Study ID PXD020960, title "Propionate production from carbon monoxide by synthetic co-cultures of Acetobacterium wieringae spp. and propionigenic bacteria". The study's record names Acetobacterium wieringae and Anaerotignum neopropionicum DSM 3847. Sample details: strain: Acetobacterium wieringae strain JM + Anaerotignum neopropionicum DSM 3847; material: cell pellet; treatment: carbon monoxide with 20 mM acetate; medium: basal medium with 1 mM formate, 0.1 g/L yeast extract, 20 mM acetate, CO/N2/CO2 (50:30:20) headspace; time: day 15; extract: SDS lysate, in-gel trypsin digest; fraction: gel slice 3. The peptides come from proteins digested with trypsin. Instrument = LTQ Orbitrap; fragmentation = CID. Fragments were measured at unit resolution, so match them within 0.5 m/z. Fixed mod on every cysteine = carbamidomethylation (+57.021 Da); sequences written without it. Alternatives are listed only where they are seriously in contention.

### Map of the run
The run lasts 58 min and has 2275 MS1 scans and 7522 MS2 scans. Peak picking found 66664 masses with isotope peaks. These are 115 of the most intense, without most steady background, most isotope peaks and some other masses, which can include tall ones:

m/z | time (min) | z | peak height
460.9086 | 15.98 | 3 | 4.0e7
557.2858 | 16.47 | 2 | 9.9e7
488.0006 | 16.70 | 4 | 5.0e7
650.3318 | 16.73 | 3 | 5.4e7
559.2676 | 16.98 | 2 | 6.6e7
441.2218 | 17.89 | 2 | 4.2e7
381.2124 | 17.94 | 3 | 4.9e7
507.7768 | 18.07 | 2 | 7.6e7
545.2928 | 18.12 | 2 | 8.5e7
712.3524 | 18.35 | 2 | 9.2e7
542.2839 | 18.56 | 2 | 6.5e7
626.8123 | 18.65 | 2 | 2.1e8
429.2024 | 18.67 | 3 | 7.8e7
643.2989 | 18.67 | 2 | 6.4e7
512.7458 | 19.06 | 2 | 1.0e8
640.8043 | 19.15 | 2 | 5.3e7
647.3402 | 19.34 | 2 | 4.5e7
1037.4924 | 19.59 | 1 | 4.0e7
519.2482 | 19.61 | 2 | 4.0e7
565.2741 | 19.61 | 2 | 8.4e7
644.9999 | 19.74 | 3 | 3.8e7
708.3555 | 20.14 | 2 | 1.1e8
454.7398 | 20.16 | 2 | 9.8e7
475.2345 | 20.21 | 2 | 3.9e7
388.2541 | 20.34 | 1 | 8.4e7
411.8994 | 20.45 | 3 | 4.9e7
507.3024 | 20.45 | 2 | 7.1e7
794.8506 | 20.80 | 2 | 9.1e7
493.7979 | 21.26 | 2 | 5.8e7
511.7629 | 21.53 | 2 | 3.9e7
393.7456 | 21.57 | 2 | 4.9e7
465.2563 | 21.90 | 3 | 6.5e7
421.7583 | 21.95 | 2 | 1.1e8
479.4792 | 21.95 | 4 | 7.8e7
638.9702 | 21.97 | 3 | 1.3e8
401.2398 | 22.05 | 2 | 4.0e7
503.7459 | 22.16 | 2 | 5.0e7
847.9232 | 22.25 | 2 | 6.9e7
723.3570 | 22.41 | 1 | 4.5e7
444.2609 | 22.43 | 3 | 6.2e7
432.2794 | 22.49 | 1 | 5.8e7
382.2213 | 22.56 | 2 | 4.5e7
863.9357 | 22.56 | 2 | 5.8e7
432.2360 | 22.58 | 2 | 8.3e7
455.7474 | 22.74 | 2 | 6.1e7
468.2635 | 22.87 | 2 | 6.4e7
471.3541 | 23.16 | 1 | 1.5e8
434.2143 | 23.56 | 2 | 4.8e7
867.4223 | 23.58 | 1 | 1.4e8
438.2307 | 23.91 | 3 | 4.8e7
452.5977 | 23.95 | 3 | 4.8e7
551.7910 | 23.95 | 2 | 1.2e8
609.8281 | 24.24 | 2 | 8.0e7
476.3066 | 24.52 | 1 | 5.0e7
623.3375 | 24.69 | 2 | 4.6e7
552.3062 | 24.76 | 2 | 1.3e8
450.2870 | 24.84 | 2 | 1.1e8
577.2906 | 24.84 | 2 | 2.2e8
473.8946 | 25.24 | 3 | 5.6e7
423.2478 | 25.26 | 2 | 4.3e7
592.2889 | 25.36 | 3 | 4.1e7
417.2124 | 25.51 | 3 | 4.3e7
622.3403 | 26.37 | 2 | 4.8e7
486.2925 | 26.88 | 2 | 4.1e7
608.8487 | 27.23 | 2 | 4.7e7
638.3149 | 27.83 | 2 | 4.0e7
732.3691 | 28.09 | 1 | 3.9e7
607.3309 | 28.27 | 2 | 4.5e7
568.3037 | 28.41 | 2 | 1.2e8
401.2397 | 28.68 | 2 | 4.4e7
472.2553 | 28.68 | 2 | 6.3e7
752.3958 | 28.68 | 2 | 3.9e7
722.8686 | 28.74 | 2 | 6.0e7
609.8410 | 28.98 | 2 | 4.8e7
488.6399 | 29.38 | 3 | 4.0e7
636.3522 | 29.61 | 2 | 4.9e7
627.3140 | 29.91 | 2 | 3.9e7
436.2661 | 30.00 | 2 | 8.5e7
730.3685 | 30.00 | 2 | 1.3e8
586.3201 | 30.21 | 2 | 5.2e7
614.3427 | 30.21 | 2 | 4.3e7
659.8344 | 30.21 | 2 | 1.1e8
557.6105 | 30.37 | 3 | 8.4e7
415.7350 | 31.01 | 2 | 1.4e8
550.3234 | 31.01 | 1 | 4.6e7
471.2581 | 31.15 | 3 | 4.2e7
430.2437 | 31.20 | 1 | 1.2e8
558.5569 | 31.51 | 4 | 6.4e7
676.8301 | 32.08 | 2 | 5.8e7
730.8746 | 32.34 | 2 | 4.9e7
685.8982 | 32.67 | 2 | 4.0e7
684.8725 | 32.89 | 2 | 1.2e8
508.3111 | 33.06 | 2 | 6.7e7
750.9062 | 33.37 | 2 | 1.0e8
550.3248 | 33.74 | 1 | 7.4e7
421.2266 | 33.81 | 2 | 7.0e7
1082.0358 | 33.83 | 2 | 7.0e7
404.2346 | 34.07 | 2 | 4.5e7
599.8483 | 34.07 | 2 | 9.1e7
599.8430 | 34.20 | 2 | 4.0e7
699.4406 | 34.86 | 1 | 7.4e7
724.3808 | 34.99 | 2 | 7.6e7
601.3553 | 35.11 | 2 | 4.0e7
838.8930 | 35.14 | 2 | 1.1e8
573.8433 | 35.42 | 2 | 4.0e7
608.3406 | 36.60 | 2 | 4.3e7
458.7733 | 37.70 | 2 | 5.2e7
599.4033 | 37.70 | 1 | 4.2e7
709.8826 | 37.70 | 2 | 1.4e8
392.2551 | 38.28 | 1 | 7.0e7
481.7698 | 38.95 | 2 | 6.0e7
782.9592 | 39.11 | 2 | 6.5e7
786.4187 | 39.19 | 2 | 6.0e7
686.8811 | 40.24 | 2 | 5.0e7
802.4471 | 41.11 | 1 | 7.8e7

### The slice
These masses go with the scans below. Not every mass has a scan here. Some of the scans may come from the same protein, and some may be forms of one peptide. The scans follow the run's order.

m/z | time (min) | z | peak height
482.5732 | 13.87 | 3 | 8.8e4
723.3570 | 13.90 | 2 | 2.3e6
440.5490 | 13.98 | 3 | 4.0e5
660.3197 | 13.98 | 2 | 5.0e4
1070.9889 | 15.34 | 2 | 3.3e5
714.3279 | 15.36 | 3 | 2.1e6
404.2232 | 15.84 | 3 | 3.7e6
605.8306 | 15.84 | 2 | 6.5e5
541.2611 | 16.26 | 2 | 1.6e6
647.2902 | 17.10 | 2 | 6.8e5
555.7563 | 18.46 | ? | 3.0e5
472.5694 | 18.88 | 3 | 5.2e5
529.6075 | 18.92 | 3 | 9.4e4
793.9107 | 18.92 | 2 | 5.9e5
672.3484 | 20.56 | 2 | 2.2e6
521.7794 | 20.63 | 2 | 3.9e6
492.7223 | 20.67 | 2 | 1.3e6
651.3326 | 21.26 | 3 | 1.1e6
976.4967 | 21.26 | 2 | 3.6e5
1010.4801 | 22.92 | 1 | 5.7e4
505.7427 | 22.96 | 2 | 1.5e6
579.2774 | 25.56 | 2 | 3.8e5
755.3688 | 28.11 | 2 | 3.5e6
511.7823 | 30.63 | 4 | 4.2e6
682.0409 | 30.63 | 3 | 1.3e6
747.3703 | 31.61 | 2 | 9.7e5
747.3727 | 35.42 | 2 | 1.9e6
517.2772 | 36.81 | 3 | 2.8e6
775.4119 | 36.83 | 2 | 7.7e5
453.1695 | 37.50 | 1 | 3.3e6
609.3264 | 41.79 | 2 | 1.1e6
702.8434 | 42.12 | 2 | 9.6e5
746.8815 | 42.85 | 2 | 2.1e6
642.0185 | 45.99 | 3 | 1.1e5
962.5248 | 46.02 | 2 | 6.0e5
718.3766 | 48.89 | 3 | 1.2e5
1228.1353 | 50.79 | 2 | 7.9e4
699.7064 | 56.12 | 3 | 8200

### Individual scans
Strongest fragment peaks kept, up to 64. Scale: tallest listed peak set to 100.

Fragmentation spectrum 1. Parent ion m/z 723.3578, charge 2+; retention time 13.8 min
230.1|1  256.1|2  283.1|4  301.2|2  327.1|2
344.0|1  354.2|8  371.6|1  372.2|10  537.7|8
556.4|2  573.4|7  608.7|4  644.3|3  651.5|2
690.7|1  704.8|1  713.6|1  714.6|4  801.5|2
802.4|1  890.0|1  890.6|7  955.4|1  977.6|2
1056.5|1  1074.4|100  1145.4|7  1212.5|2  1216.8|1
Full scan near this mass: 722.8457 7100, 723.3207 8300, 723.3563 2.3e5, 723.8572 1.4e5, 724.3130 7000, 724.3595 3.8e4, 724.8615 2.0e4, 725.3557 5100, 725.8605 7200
Proposed sequence: SAAAAPSPAACGTVSK
Reliability: 0.99
Next best: none in contention
Protein: Diol dehydratase small subunit (pduE, A0A1F2PGS5, Acetobacterium wieringae)
Peak annotations:
  283.1 b4-H2O
  301.2 b4
  354.2 b5-H2O
  372.2 b5
  537.7 y11(2+)
  556.4 b7
  573.4 y12(2+)
  608.7 y13(2+)
  644.3 y14(2+)
  714.6 precursor-H2O(2+)
  890.6 y9
  955.4 b11
  1074.4 y11
  1145.4 y12
  1212.5 b14

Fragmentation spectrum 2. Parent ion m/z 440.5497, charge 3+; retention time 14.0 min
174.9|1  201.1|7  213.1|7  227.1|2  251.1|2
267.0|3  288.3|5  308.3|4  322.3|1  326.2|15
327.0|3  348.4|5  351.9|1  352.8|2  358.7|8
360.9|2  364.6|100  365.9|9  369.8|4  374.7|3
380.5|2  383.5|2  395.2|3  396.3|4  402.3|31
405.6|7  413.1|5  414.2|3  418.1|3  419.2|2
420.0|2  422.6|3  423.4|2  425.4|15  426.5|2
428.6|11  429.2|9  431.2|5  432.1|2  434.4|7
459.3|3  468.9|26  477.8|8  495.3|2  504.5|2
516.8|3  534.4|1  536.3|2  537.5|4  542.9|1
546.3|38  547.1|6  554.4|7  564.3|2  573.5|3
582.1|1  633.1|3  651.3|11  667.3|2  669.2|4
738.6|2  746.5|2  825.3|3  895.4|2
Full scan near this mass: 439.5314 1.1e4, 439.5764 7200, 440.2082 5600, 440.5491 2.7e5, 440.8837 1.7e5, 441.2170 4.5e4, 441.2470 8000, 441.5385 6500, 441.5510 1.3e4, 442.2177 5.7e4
Proposed sequence: DIHESSPEHLR
Reliability: 0.99
Next best: none in contention
Protein: Thymidylate kinase (tmk, A0A5D0WSG9, Acetobacterium wieringae)
Peak annotations:
  201.1 a2
  288.3 y2
  326.2 y5(2+) or b6-H2O(2+)
  364.6 y9(3+)
  365.9 b3
  369.8 y6(2+)
  402.3 y10(3+)
  425.4 y3
  426.5 y3 iso1
  468.9 y8-H2O(2+)
  477.8 y8(2+)
  516.8 b9(2+)
  546.3 y9(2+)
  554.4 y4
  573.5 b10(2+)
  651.3 y5
  669.2 b6
  825.3 y7

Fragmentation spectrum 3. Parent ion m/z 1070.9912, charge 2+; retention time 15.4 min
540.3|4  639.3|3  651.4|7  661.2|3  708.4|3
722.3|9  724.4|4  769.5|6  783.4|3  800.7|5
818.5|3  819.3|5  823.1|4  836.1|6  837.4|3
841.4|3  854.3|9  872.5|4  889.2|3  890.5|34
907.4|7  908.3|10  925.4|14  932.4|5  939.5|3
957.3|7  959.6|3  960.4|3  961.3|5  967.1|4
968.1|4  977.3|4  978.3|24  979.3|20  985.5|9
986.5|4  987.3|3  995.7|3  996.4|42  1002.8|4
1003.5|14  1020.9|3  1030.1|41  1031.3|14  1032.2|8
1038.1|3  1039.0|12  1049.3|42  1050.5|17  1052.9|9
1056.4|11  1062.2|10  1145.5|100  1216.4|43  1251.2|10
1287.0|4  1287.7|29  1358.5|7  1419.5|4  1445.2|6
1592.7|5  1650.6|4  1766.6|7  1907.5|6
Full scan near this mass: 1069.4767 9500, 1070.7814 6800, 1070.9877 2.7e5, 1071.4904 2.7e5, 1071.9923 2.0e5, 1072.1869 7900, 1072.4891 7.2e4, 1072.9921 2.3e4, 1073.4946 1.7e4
Relative to scan 1, the neutral mass is about 695.27 Da heavier. Recurring here: that scan's y9 and y12. Moved by the same mass: scan 1's b4 to 996.4 (b10 here), b7 to 1251.2 (b13 here), b11 to 1650.6 (b17 here).
Proposed sequence: QVM[+15.9949]SSM[+15.9949]SAAAAPSPAACGTVSK
Reliability: 0.99
Next best: none in contention
Protein: Diol dehydratase small subunit (pduE, A0A1F2PGS5, Acetobacterium wieringae)
Peak annotations:
  651.4 y6
  722.3 y7
  783.4 b7
  836.1 b8-H2O
  837.4 b8-NH3
  854.3 b8
  872.5 y9-H2O
  890.5 y9
  907.4 b9-H2O
  908.3 b9-NH3
  925.4 b9
  960.4 y10-NH3
  977.3 y10
  978.3 b10-H2O
  996.4 b10
  1049.3 b11-H2O
  1056.4 y11-H2O
  1062.2 precursor-H2O(2+)
  1145.5 y12
  1216.4 y13
  1251.2 b13
  1287.7 y14
  1358.5 y15
  1419.5 b15
  1592.7 y17
  1650.6 b17
  1766.6 y19

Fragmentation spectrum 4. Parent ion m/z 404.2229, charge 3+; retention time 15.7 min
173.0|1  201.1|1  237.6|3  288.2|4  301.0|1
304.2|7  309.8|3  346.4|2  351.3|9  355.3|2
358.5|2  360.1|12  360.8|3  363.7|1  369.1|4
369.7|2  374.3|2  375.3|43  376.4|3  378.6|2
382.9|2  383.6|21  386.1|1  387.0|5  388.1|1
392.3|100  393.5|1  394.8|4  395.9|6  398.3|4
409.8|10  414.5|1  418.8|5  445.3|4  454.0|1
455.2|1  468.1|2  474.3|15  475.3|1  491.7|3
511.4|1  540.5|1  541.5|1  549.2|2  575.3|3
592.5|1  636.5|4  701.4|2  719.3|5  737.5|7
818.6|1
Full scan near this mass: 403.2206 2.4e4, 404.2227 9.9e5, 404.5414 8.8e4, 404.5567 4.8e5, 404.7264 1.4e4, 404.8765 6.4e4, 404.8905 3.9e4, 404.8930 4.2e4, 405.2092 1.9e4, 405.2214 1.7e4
Proposed sequence: AGHLVGTTVAER
Reliability: 0.90
Next best: none in contention
Protein: UPF0210 protein ACWI_17850 (ACWI_17850, A0A1F2PI81, Acetobacterium wieringae)
Peak annotations:
  288.2 y5(2+)
  304.2 y2
  309.8 b7-H2O(2+)
  351.3 a4
  360.1 b8-H2O(2+)
  375.3 y3
  376.4 y3 iso1
  409.8 b9-H2O(2+)
  418.8 b9(2+)
  445.3 b10-H2O(2+)
  474.3 y4
  475.3 y4 iso1
  575.3 y5
  636.5 b7
  737.5 b8

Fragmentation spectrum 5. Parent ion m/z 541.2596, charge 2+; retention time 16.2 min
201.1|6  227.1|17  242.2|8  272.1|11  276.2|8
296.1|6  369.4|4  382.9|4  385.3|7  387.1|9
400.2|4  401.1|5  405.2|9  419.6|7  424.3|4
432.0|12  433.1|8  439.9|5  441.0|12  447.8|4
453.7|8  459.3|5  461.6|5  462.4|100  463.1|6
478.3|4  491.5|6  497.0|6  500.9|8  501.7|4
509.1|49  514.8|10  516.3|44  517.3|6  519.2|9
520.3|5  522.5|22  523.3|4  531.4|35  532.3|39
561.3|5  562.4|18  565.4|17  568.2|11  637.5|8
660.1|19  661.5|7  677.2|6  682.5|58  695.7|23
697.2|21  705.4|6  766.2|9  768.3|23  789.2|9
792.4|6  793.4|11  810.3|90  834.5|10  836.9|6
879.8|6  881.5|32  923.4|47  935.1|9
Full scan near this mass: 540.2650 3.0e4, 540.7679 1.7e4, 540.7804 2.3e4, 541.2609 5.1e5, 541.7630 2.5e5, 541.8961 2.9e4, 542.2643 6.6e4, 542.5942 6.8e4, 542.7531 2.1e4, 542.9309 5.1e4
Proposed sequence: SAIQNYEEK
Reliability: 0.98
Next best: none in contention
Protein: Iron-sulfur cluster assembly scaffold protein (iscU_2, A0A1F2PI37, Acetobacterium wieringae)
Peak annotations:
  272.1 b3
  276.2 y2
  387.1 y3-H2O
  400.2 b4
  405.2 y3
  462.4 y7(2+)
  532.3 precursor-H2O(2+)
  568.2 y4
  677.2 b6
  682.5 y5
  789.2 b7-NH3
  792.4 y6-H2O
  793.4 y6-NH3
  810.3 y6
  923.4 y7

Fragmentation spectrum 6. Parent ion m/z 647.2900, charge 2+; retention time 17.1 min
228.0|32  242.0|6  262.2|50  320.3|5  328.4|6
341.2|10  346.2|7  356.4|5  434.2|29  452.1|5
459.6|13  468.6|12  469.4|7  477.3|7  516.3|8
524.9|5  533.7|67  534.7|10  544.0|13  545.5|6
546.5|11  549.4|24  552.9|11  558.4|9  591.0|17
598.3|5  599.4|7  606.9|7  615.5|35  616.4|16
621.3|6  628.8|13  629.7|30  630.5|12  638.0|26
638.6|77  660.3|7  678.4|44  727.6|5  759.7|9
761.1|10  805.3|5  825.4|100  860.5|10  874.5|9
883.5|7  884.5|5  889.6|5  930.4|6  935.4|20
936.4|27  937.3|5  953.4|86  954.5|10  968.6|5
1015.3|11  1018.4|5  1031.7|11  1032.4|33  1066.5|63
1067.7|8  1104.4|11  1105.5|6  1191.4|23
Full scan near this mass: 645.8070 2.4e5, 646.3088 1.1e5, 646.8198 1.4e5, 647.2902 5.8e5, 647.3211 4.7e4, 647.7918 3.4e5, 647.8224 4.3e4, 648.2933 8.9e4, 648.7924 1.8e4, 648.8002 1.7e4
Proposed sequence: LNIQM[+15.9949]EDGDSR
Reliability: 0.99
Next best: none in contention
Protein: Uncharacterized protein (ACWI_26520, A0A1F2PF80, Acetobacterium wieringae)
Peak annotations:
  228.0 b2
  262.2 y2
  341.2 b3
  434.2 y4
  477.3 y8(2+)
  524.9 y9-H2O(2+)
  533.7 y9(2+)
  549.4 y5
  591.0 y10(2+)
  598.3 b5-H2O
  599.4 b5-NH3
  638.6 precursor-H2O(2+)
  660.3 y6-H2O
  678.4 y6
  825.4 y7
  860.5 b7
  935.4 y8-H2O
  936.4 y8-NH3
  937.3 y8-NH3 iso1
  953.4 y8
  954.5 y8 iso1
  1032.4 b9
  1066.5 y9
  1067.7 y9 iso1

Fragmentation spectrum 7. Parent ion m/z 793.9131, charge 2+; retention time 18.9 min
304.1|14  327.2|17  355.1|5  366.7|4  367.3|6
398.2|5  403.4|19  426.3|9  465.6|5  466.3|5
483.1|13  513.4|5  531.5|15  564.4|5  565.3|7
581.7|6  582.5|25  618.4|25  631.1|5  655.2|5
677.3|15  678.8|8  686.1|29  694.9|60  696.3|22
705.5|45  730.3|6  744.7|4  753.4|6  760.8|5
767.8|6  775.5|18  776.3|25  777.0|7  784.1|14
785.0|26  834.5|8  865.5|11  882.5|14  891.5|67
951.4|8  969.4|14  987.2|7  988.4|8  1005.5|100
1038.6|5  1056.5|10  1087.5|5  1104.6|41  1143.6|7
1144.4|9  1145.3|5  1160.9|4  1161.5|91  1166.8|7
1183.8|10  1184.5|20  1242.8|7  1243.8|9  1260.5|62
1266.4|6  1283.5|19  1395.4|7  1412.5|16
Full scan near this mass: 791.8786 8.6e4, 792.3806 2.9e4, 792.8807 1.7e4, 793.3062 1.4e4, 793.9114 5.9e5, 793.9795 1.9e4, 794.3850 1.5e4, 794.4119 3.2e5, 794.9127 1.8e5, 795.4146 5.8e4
Proposed sequence: VVQVGVNGESSQVER
Reliability: 0.99
Next best: none in contention
Protein: DUF348 domain-containing protein (FXB42_14400, A0A5D0WJP0, Acetobacterium wieringae)
Peak annotations:
  304.1 y2
  327.2 b3
  398.2 a4
  403.4 y3
  426.3 b4
  466.3 b5-NH3
  483.1 b5
  513.4 y4-H2O
  531.5 y4
  564.4 b6-H2O
  565.3 b6-NH3
  582.5 b6
  618.4 y5
  631.1 y12(2+)
  686.1 y13-H2O(2+)
  694.9 y13(2+)
  696.3 b7
  705.5 y6
  744.7 y14(2+)
  753.4 b8
  785.0 precursor-H2O(2+)
  834.5 y7
  865.5 b9-NH3
  882.5 b9
  891.5 y8
  951.4 b10-H2O
  969.4 b10
  988.4 y9-NH3
  1005.5 y9
  1038.6 b11-H2O
  1056.5 b11
  1087.5 y10-NH3
  1104.6 y10
  1143.6 y11-H2O
  1161.5 y11
  1166.8 b12-H2O
  1184.5 b12
  1242.8 y12-H2O
  1243.8 y12-NH3
  1260.5 y12
  1283.5 b13
  1412.5 b14

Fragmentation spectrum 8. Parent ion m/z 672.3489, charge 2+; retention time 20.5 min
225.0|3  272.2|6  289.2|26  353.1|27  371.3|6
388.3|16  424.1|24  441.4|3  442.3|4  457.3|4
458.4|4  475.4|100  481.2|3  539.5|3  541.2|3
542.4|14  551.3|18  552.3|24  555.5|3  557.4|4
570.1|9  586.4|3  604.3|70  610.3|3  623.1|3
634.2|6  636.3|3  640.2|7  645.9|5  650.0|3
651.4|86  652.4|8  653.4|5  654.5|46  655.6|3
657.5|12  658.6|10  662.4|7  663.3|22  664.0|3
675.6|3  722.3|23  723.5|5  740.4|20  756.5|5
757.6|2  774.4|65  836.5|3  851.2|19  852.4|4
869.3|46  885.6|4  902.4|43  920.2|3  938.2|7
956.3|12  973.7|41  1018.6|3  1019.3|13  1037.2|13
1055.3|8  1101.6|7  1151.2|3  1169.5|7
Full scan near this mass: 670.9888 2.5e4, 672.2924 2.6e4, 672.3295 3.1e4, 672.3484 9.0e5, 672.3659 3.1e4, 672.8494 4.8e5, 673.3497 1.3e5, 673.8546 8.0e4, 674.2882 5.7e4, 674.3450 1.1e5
Proposed sequence: ELQAQVAESVNR
Reliability: 0.99
Next best: none in contention
Protein: Diol dehydratase small subunit (pduE, A0A1F2PGS5, Acetobacterium wieringae)
Peak annotations:
  225.0 b2-H2O
  272.2 y2-NH3
  289.2 y2
  353.1 b3-H2O
  388.3 y3
  424.1 b4-H2O
  442.3 b4
  457.3 y4-H2O
  475.4 y4
  542.4 a5 or y10-H2O(2+)
  551.3 y10(2+)
  552.3 b5-H2O
  570.1 b5
  586.4 y5-H2O
  604.3 y5
  651.4 b6-H2O
  663.3 precursor-H2O(2+)
  722.3 b7-H2O
  740.4 b7
  756.5 y7-H2O
  757.6 y7-H2O iso1
  774.4 y7
  851.2 b8-H2O
  869.3 b8
  902.4 y8
  973.7 y9
  1101.6 y10
  1169.5 b11

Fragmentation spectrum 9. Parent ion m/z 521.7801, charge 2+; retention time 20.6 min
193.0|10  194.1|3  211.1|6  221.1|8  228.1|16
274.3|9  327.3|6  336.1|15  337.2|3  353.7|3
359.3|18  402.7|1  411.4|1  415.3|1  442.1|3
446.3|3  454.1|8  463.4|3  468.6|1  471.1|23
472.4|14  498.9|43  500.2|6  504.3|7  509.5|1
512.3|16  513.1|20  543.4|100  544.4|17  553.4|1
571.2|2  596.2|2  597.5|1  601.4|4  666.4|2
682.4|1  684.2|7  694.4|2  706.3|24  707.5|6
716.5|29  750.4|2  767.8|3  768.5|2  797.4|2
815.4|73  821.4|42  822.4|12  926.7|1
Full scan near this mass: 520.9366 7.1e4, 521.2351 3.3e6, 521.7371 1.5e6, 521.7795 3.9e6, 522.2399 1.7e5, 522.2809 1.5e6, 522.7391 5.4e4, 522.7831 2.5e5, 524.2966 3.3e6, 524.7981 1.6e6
Proposed sequence: VQVDELPSR
Reliability: 0.99
Next best: none in contention
Protein: DUF348 domain-containing protein (FXB42_14400, A0A5D0WJP0, Acetobacterium wieringae)
Peak annotations:
  211.1 b2-NH3
  228.1 b2
  327.3 b3
  359.3 y3
  442.1 b4
  463.4 y8-H2O(2+)
  472.4 y4
  513.1 precursor-H2O(2+)
  543.4 a5
  571.2 b5
  601.4 y5
  684.2 b6
  716.5 y6
  815.4 y7

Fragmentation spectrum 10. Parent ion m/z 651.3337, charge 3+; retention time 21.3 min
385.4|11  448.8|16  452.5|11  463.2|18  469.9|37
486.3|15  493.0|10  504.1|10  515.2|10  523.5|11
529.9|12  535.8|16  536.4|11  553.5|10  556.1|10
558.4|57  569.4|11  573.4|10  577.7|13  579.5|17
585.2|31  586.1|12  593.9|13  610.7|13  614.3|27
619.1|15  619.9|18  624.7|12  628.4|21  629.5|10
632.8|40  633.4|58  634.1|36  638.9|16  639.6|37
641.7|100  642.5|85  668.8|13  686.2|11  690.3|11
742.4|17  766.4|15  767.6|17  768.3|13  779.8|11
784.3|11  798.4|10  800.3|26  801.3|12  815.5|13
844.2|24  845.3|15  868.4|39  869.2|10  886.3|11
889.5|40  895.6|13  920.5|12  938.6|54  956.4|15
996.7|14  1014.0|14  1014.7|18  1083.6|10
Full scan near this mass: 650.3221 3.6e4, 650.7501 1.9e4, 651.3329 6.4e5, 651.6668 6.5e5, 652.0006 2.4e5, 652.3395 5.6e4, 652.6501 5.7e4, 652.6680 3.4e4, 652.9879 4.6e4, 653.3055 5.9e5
Proposed sequence: QSDNQIEAQPVQTQPIR
Reliability: 0.99
Next best: none in contention
Protein: Uncharacterized protein (ACWI_26520, A0A1F2PF80, Acetobacterium wieringae)
Peak annotations:
  385.4 y3
  469.9 y8(2+)
  569.4 y10(2+)
  573.4 b5
  614.3 y5
  686.2 b6
  690.3 y12(2+)
  742.4 y6
  784.3 b14(2+)
  815.5 b7
  886.3 b8
  889.5 b16(2+)
  938.6 y8

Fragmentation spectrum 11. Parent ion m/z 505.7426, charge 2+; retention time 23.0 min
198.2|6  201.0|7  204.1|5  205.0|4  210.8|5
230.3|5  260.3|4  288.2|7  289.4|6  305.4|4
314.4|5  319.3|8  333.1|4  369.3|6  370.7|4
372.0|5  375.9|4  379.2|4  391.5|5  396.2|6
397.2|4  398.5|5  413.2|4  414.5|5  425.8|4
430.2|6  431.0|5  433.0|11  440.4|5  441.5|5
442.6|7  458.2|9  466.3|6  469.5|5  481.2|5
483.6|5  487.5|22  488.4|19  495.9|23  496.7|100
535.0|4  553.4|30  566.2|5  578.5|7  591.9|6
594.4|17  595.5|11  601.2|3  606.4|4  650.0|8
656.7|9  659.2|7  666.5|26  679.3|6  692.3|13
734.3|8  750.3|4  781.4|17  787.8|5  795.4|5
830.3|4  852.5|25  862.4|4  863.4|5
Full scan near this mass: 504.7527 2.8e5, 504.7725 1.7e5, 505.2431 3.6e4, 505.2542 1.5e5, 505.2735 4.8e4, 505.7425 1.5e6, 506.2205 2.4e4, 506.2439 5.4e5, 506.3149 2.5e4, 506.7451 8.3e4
Proposed sequence: ASGELSFDGK
Reliability: 0.99
Next best: none in contention
Protein: DUF348 domain-containing protein (FXB42_14400, A0A5D0WJP0, Acetobacterium wieringae)
Peak annotations:
  198.2 b3-H2O
  204.1 y2
  319.3 y3
  458.2 b5
  466.3 y4
  496.7 precursor-H2O(2+)
  553.4 y5
  666.5 y6
  692.3 b7
  795.4 y7
  852.5 y8

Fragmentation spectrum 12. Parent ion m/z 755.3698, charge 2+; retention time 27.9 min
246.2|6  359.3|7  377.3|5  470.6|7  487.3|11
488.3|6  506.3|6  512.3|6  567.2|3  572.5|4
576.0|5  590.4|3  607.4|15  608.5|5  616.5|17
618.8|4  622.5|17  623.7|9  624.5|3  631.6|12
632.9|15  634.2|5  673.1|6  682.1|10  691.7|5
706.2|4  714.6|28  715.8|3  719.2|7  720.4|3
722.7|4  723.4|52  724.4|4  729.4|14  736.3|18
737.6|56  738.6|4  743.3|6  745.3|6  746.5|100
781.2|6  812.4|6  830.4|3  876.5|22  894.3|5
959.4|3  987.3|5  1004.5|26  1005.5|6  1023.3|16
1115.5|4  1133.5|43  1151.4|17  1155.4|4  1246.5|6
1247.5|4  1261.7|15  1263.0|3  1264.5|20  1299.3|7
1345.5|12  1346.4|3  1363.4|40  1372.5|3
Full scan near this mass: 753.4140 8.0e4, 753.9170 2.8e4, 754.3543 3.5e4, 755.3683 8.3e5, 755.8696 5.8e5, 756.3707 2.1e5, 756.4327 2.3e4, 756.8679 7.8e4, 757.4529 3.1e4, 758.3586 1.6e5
Proposed sequence: M[+15.9949]TQEQM[+15.9949]LEQIVK
Reliability: 0.99
Next best: none in contention
Protein: Diol dehydratase small subunit (pduE, A0A1F2PGS5, Acetobacterium wieringae)
Peak annotations:
  246.2 y2
  359.3 y3
  487.3 y4
  616.5 y5
  622.5 y10-H2O(2+)
  631.6 y10(2+)
  634.2 b5
  682.1 y11(2+)
  729.4 y6
  746.5 precursor-H2O(2+)
  781.2 b6
  876.5 y7
  894.3 b7
  1004.5 y8
  1005.5 y8 iso1
  1023.3 b8
  1115.5 y9-H2O
  1133.5 y9
  1151.4 b9
  1246.5 b10-H2O
  1261.7 y10
  1264.5 b10
  1345.5 b11-H2O
  1346.4 b11-H2O iso1
  1363.4 b11

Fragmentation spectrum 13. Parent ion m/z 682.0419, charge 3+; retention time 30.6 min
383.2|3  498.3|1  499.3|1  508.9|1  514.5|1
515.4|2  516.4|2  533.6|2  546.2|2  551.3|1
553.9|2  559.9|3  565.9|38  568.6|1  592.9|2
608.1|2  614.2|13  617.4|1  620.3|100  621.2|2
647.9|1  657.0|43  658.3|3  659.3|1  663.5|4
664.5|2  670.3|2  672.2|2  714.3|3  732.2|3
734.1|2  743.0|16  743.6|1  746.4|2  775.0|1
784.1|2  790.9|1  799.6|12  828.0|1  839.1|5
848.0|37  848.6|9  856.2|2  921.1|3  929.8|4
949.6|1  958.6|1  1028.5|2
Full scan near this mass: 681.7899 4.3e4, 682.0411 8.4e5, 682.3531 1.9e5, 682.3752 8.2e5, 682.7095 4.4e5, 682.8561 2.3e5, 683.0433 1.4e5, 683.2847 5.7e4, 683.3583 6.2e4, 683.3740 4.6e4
Proposed sequence: ADYPIGDKRPELILSATGK
Reliability: 0.99
Next best: none in contention
Protein: Diol dehydratase small subunit (pduE, A0A1F2PGS5, Acetobacterium wieringae)
Peak annotations:
  565.9 y16(3+)
  592.9 y11(2+)
  614.2 y17-H2O(3+) or b17(3+)
  620.3 y17(3+)
  657.0 y12(2+)
  672.2 y7-NH3
  732.2 b7
  743.0 y14(2+)
  799.6 y15(2+)
  839.1 y16-H2O(2+)
  848.0 y16(2+)
  929.8 y17(2+)
  1028.5 y10

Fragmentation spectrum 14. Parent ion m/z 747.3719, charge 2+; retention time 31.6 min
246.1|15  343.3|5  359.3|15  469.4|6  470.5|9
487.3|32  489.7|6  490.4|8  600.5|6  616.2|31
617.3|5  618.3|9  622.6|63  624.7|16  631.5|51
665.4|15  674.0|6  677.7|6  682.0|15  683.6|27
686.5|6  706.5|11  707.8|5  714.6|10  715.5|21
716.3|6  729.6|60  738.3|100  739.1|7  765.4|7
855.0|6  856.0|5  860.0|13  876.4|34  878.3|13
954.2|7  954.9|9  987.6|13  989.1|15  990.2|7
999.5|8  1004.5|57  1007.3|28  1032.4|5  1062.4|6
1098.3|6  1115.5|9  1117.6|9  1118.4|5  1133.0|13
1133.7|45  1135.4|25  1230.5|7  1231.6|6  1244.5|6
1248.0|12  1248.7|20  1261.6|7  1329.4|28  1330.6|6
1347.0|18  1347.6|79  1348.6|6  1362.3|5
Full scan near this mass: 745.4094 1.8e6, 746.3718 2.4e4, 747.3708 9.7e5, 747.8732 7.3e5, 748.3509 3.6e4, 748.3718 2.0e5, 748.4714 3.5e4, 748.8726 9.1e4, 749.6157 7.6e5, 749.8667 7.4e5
Compared with scan 12, this peptide measures about 16.00 Da lighter. The peaks in common include that scan's y5, y6, y7, y8, y9, y10, y10(2+) and y11(2+). Moved by the same mass: scan 12's b5 to 618.3, b6 to 765.4, b7 to 878.3, b8 to 1007.3, b9 to 1135.4.
Proposed sequence: MTQEQM[+15.9949]LEQIVK
Reliability: 0.99
Next best: none in contention
Protein: Diol dehydratase small subunit (pduE, A0A1F2PGS5, Acetobacterium wieringae)
Peak annotations:
  246.1 y2
  359.3 y3
  487.3 y4
  490.4 b4
  616.2 y5
  617.3 y5 iso1
  618.3 b5
  631.5 y10(2+)
  682.0 y11(2+)
  729.6 y6
  738.3 precursor-H2O(2+)
  765.4 b6
  876.4 y7
  878.3 b7
  987.6 y8-NH3
  1004.5 y8
  1007.3 b8
  1115.5 y9-H2O
  1117.6 b9-H2O
  1133.7 y9
  1135.4 b9
  1230.5 b10-H2O
  1244.5 y10-NH3
  1248.7 b10
  1261.6 y10
  1329.4 b11-H2O
  1347.6 b11
  1348.6 b11 iso1

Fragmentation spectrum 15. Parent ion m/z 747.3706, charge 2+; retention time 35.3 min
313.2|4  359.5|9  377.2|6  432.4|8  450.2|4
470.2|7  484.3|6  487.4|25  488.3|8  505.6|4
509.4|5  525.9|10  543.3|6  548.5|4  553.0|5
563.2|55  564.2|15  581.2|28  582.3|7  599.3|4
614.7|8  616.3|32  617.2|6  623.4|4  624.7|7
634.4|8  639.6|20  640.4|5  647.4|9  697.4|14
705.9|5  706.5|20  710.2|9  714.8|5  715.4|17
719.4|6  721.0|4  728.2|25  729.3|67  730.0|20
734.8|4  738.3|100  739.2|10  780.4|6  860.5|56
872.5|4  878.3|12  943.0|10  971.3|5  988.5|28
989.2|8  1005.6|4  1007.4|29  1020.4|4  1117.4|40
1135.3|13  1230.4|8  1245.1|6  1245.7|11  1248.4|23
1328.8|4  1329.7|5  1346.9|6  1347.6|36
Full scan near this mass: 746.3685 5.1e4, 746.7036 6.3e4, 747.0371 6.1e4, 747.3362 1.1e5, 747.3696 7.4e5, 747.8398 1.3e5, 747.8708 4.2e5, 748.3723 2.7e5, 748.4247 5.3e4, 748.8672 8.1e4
The same precursor as scan 14, but 4 min later. A modification may sit on another residue here, which would move the fragments between the two sites. Shared peaks include that scan's b7, b8, b9, b10, b11, y4, y5 and y6.
Proposed sequence: M[+15.9949]TQEQMLEQIVK
Reliability: 0.99
Next best: none in contention
Protein: Diol dehydratase small subunit (pduE, A0A1F2PGS5, Acetobacterium wieringae)
Peak annotations:
  377.2 b3
  470.2 y4-NH3
  487.4 y4
  599.3 y5-NH3
  616.3 y5
  623.4 y10(2+)
  634.4 b5
  729.3 y6
  738.3 precursor-H2O(2+)
  860.5 y7
  878.3 b7
  988.5 y8
  989.2 b8-H2O
  1007.4 b8
  1117.4 y9
  1135.3 b9
  1230.4 b10-H2O
  1245.7 y10
  1248.4 b10
  1347.6 b11

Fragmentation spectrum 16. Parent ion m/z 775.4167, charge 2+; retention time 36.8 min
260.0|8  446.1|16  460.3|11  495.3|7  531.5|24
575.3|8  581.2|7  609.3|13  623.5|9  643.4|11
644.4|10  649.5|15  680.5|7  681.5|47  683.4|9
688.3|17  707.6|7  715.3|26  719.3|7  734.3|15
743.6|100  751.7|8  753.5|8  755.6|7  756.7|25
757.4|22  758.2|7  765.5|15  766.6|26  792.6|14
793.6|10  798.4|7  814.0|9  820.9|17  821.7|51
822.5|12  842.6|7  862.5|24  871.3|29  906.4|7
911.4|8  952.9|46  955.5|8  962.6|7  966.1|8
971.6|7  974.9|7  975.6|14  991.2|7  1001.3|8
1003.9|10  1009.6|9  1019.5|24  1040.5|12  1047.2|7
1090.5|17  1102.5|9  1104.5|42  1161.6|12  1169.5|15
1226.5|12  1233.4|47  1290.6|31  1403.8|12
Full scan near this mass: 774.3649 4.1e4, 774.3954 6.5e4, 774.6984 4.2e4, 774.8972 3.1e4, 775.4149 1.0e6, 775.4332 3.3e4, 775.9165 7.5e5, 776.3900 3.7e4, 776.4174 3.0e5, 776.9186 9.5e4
Proposed sequence: STKEELM[+15.9949]AIAAELK
Reliability: 0.99
Next best: none in contention
Protein: Diol dehydratase small subunit (pduE, A0A1F2PGS5, Acetobacterium wieringae)
Peak annotations:
  260.0 y2
  446.1 b4
  460.3 y4
  531.5 y5
  575.3 b5
  681.5 y12(2+)
  688.3 b6
  715.3 y7
  766.6 precursor-H2O(2+)
  862.5 y8
  906.4 b8
  975.6 y9
  1019.5 b9
  1090.5 b10
  1104.5 y10
  1161.6 b11
  1233.4 y11
  1290.6 b12
  1403.8 b13

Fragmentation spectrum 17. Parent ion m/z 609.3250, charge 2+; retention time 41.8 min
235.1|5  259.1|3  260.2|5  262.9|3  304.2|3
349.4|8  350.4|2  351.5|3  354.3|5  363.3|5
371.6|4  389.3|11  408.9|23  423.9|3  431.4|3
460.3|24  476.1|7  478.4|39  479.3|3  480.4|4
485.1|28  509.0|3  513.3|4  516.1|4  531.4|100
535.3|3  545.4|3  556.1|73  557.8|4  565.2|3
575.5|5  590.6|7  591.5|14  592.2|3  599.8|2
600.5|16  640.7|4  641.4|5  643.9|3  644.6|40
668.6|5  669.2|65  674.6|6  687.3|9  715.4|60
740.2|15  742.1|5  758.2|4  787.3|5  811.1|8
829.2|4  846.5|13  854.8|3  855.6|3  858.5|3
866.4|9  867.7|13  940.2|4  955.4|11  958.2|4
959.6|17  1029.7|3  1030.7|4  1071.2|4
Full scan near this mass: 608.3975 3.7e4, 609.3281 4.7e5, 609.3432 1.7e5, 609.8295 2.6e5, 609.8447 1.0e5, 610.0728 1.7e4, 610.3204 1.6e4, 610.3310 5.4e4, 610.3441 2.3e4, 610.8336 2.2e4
Compared with scan 16, this peptide measures about 332.18 Da lighter. Recurring here: scan 16's y2, y4, y5 and y7. Shifted by that mass: scan 16's b9 to 687.3 (b6 here).
Proposed sequence: EELMAIAAELK
Reliability: 0.99
Next best: none in contention
Protein: Diol dehydratase small subunit (pduE, A0A1F2PGS5, Acetobacterium wieringae)
Peak annotations:
  259.1 b2
  260.2 y2
  354.3 b3-H2O
  389.3 y3
  460.3 y4
  485.1 b4-H2O
  513.3 y5-H2O
  531.4 y5
  600.5 precursor-H2O(2+)
  644.6 y6
  669.2 b6-H2O
  687.3 b6
  715.4 y7
  740.2 b7-H2O
  846.5 y8
  959.6 y9

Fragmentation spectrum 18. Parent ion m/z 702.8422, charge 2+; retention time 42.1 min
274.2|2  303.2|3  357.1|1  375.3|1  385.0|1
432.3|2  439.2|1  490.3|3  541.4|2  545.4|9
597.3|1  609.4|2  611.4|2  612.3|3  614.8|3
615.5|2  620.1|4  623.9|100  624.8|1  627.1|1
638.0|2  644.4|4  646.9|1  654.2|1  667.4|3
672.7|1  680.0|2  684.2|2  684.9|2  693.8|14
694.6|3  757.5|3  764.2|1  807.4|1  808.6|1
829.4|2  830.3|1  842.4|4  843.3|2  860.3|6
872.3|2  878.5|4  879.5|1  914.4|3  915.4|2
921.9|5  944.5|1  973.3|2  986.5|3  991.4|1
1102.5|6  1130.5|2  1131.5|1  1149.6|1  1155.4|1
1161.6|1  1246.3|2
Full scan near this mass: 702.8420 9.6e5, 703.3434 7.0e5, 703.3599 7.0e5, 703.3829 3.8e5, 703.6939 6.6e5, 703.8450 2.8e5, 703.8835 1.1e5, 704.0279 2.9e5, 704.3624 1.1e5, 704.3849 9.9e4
Proposed sequence: ASPYNDLVLEHF
Reliability: 0.99
Next best: none in contention
Protein: Iron-sulfur cluster assembly scaffold protein (iscU_2, A0A1F2PI37, Acetobacterium wieringae)
Peak annotations:
  303.2 y2
  545.4 y4
  623.9 y10(2+)
  644.4 y5
  667.4 y11(2+)
  693.8 precursor-H2O(2+)
  757.5 y6
  842.4 b8-H2O
  860.3 b8
  986.5 y8
  1102.5 b10

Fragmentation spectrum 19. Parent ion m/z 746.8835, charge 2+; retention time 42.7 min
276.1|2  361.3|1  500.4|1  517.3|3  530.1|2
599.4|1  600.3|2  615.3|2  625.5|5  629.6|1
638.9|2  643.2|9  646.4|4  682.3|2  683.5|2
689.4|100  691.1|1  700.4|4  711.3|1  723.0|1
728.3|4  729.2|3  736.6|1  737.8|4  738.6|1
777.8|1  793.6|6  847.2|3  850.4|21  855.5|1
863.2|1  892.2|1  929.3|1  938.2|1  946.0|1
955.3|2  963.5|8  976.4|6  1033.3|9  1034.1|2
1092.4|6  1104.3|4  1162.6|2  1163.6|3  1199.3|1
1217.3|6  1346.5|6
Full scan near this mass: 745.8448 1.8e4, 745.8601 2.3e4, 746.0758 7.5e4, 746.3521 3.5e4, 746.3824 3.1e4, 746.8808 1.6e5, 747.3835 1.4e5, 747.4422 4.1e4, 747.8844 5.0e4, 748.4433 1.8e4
Proposed sequence: DTLAELGFEQIEK
Reliability: 0.99
Next best: none in contention
Protein: Transcription termination/antitermination protein NusG (nusG, A0A1F2PDP1, Acetobacterium wieringae)
Peak annotations:
  517.3 y4
  530.1 b5
  615.3 a6
  625.5 b6-H2O
  643.2 b6
  646.4 y5
  682.3 b7-H2O
  689.4 y12(2+)
  700.4 b7
  737.8 precursor-H2O(2+)
  793.6 y6
  847.2 b8
  850.4 y7
  963.5 y8
  976.4 b9
  1092.4 y9
  1104.3 b10
  1163.6 y10
  1346.5 b12

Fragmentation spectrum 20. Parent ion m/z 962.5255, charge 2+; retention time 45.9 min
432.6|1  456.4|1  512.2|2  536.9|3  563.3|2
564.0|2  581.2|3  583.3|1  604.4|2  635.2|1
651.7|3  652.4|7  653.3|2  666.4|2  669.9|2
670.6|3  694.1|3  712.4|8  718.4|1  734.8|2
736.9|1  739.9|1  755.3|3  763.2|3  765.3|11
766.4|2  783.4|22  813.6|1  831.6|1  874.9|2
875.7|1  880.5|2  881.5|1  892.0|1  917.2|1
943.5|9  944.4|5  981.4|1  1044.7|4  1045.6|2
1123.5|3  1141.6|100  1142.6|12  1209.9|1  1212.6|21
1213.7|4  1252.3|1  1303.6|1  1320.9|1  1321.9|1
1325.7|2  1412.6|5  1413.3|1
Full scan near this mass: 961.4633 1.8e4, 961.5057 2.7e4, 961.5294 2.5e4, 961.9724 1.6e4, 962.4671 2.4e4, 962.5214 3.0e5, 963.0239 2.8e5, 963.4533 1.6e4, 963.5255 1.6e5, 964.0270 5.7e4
Proposed sequence: GILDLSLAPTPEIGDSVAR
Reliability: 0.99
Next best: none in contention
Protein: UPF0210 protein ACWI_17850 (ACWI_17850, A0A1F2PI81, Acetobacterium wieringae)
Peak annotations:
  581.2 b6-H2O
  604.4 y6
  712.4 b7
  765.3 b8-H2O
  783.4 b8
  880.5 b9
  881.5 b9 iso1
  943.5 y9
  944.4 y9 iso1
  1123.5 y11-H2O
  1141.6 y11
  1142.6 y11 iso1
  1212.6 y12
  1213.7 y12 iso1
  1412.6 y14

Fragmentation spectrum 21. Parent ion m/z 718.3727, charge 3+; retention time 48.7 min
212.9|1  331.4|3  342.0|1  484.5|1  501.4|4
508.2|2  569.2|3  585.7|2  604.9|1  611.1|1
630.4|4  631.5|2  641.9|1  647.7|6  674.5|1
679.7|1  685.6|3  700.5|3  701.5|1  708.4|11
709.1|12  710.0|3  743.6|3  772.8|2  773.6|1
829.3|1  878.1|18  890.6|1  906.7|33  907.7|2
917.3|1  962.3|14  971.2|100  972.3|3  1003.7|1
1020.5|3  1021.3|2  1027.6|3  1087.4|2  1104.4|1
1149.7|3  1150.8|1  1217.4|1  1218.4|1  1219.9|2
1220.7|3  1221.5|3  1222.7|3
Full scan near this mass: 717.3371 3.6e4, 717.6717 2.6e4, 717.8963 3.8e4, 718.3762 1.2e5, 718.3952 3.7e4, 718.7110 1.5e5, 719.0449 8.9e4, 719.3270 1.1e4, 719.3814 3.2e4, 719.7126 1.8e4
Proposed sequence: VIEGPLEGFTGVIEEVHAEK
Reliability: 0.99
Next best: none in contention
Protein: Transcription termination/antitermination protein NusG (nusG, A0A1F2PDP1, Acetobacterium wieringae)
Peak annotations:
  685.6 y19(3+)
  708.4 y13(2+)
  878.1 y16(2+)
  906.7 y17(2+)
  962.3 y18-H2O(2+)
  971.2 y18(2+)
  1027.6 y19(2+)

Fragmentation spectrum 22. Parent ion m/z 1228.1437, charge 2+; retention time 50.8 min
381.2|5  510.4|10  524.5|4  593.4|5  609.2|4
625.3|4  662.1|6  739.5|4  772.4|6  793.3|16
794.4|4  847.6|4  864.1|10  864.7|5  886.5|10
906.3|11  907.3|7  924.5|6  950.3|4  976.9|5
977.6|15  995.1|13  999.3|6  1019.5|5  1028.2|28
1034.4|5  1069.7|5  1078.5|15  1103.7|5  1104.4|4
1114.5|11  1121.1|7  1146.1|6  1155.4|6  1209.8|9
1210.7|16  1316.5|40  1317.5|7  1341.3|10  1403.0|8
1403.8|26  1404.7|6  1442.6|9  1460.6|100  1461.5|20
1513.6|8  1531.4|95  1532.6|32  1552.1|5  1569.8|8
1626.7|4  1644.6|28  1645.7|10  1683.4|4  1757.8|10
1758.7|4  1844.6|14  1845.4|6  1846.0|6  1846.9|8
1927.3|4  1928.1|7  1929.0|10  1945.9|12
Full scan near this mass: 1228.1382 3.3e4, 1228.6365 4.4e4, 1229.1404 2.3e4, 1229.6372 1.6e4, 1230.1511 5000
Proposed sequence: ISVTPISLIAGSSDDLNYVEYAK
Reliability: 0.99
Next best: none in contention
Protein: UPF0210 protein ACWI_17850 (ACWI_17850, A0A1F2PI81, Acetobacterium wieringae)
Peak annotations:
  381.2 y3
  510.4 y4
  593.4 b6-H2O
  609.2 y5
  772.4 y6
  793.3 b8-H2O
  794.4 b8-H2O iso1
  886.5 y7
  906.3 b9-H2O
  907.3 b9-H2O iso1
  924.5 b9
  977.6 b10-H2O
  999.3 y8
  1028.2 y19(2+)
  1034.4 b11-H2O
  1078.5 y20(2+)
  1114.5 y9
  1316.5 y11
  1317.5 y11 iso1
  1403.8 y12
  1404.7 y12 iso1
  1442.6 y13-H2O
  1460.6 y13
  1461.5 y13 iso1
  1513.6 y14-H2O
  1531.4 y14
  1532.6 y14 iso1
  1569.8 b16
  1626.7 y15-H2O
  1644.6 y15
  1645.7 y15 iso1
  1757.8 y16
  1758.7 y16 iso1
  1844.6 y17
  1846.9 b18
  1928.1 b19-H2O
  1929.0 b19-NH3
  1945.9 b19

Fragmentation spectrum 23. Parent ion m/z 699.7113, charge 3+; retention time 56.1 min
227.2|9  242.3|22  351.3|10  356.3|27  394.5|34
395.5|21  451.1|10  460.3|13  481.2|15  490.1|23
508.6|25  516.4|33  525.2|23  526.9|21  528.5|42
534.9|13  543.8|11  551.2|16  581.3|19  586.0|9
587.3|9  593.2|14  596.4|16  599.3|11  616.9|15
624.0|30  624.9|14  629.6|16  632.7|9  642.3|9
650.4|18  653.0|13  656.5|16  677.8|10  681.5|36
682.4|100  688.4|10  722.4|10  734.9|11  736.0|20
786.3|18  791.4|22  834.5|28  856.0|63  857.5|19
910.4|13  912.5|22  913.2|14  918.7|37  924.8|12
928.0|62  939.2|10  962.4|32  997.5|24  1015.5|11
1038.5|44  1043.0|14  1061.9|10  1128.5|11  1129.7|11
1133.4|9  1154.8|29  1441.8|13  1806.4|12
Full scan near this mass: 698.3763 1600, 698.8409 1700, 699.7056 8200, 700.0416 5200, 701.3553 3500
Proposed sequence: NEPISEVGVIDSDLLEIVR
Reliability: 0.90
Next best: none in contention
Protein: ABC transporter ATPase (ACWI_21000, A0A1F2PG48, Acetobacterium wieringae)
Peak annotations:
  516.4 y4
  587.3 y10(2+)
  629.6 y5
  642.3 a6
  734.9 b14(2+)
  791.4 b15(2+)
  856.0 b16(2+)
  857.5 y7
  912.5 b17(2+)
  918.7 y17-H2O(2+)
  928.0 y17(2+)
  962.4 b18(2+)
  1038.5 b10

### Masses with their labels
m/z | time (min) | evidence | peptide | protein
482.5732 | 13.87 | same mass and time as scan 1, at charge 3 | SAAAAPSPAACGTVSK | pduE
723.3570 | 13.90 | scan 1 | SAAAAPSPAACGTVSK | pduE
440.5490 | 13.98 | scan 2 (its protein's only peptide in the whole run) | DIHESSPEHLR | tmk (rests on one peptide)
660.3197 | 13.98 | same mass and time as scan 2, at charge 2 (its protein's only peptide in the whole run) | DIHESSPEHLR | tmk (rests on one peptide)
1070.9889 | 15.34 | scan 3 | QVM[+15.9949]SSM[+15.9949]SAAAAPSPAACGTVSK | pduE
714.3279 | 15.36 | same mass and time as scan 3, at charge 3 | QVM[+15.9949]SSM[+15.9949]SAAAAPSPAACGTVSK | pduE
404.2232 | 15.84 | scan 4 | AGHLVGTTVAER | UPF0210 protein ACWI_17850 (A0A1F2PI81)
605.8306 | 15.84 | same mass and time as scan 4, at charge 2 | AGHLVGTTVAER | UPF0210 protein ACWI_17850 (A0A1F2PI81)
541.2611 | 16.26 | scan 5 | SAIQNYEEK | Iron-sulfur cluster assembly scaffold protein (A0A1F2PI37)
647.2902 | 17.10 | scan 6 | LNIQM[+15.9949]EDGDSR | Uncharacterized protein (A0A1F2PF80)
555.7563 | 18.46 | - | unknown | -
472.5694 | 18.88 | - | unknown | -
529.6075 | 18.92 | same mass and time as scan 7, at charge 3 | VVQVGVNGESSQVER | DUF348 domain-containing protein (A0A5D0WJP0)
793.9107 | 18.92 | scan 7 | VVQVGVNGESSQVER | DUF348 domain-containing protein (A0A5D0WJP0)
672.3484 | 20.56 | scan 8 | ELQAQVAESVNR | pduE
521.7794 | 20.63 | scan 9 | VQVDELPSR | DUF348 domain-containing protein (A0A5D0WJP0)
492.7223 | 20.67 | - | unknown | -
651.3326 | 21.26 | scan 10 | QSDNQIEAQPVQTQPIR | Uncharacterized protein (A0A1F2PF80)
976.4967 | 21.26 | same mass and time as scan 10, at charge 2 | QSDNQIEAQPVQTQPIR | Uncharacterized protein (A0A1F2PF80)
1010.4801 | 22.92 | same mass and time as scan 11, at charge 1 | ASGELSFDGK | DUF348 domain-containing protein (A0A5D0WJP0)
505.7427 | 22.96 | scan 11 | ASGELSFDGK | DUF348 domain-containing protein (A0A5D0WJP0)
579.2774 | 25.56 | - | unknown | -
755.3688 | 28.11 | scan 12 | M[+15.9949]TQEQM[+15.9949]LEQIVK | pduE
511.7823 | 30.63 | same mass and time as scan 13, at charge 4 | ADYPIGDKRPELILSATGK | pduE
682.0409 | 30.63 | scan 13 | ADYPIGDKRPELILSATGK | pduE
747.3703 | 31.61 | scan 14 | MTQEQM[+15.9949]LEQIVK | pduE
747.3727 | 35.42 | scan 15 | M[+15.9949]TQEQMLEQIVK | pduE
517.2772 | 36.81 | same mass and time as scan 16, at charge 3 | STKEELM[+15.9949]AIAAELK | pduE
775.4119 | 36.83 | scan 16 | STKEELM[+15.9949]AIAAELK | pduE
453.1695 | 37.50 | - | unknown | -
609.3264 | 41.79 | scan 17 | EELMAIAAELK | pduE
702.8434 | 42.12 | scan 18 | ASPYNDLVLEHF | Iron-sulfur cluster assembly scaffold protein (A0A1F2PI37)
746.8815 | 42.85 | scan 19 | DTLAELGFEQIEK | nusG
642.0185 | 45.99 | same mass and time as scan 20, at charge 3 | GILDLSLAPTPEIGDSVAR | UPF0210 protein ACWI_17850 (A0A1F2PI81)
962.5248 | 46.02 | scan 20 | GILDLSLAPTPEIGDSVAR | UPF0210 protein ACWI_17850 (A0A1F2PI81)
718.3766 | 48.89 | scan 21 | VIEGPLEGFTGVIEEVHAEK | nusG
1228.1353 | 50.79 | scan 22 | ISVTPISLIAGSSDDLNYVEYAK | UPF0210 protein ACWI_17850 (A0A1F2PI81)
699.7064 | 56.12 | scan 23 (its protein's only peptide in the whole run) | NEPISEVGVIDSDLLEIVR | ABC transporter ATPase (A0A1F2PG48) (rests on one peptide)

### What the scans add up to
- Scans 1, 3, 8, 12, 13, 14, 15, 16 and 17: 7 peptides of Diol dehydratase small subunit (pduE, A0A1F2PGS5, Acetobacterium wieringae). These scans cover residues 1-53, 81-92 and 125-138 of its 167 residues.
- Scans 4, 20 and 22: 3 peptides of UPF0210 protein ACWI_17850 (ACWI_17850, A0A1F2PI81, Acetobacterium wieringae). These scans cover residues 76-98, 253-264 and 270-288 of its 452 residues.
- Scans 5 and 18: 2 peptides of Iron-sulfur cluster assembly scaffold protein (iscU_2, A0A1F2PI37, Acetobacterium wieringae). These scans cover residues 2-13 and 117-125 of its 211 residues.
- Scans 6 and 10: 2 peptides of Uncharacterized protein (ACWI_26520, A0A1F2PF80, Acetobacterium wieringae). These scans cover residues 33-49 and 83-93 of its 201 residues.
- Scans 7, 9 and 11: 3 peptides of DUF348 domain-containing protein (FXB42_14400, A0A5D0WJP0, Acetobacterium wieringae). These scans cover residues 98-107, 154-162 and 184-198 of its 373 residues.
- Scans 19 and 21: 2 peptides of Transcription termination/antitermination protein NusG (nusG, A0A1F2PDP1, Acetobacterium wieringae). These scans cover residues 131-150 and 163-175 of its 178 residues.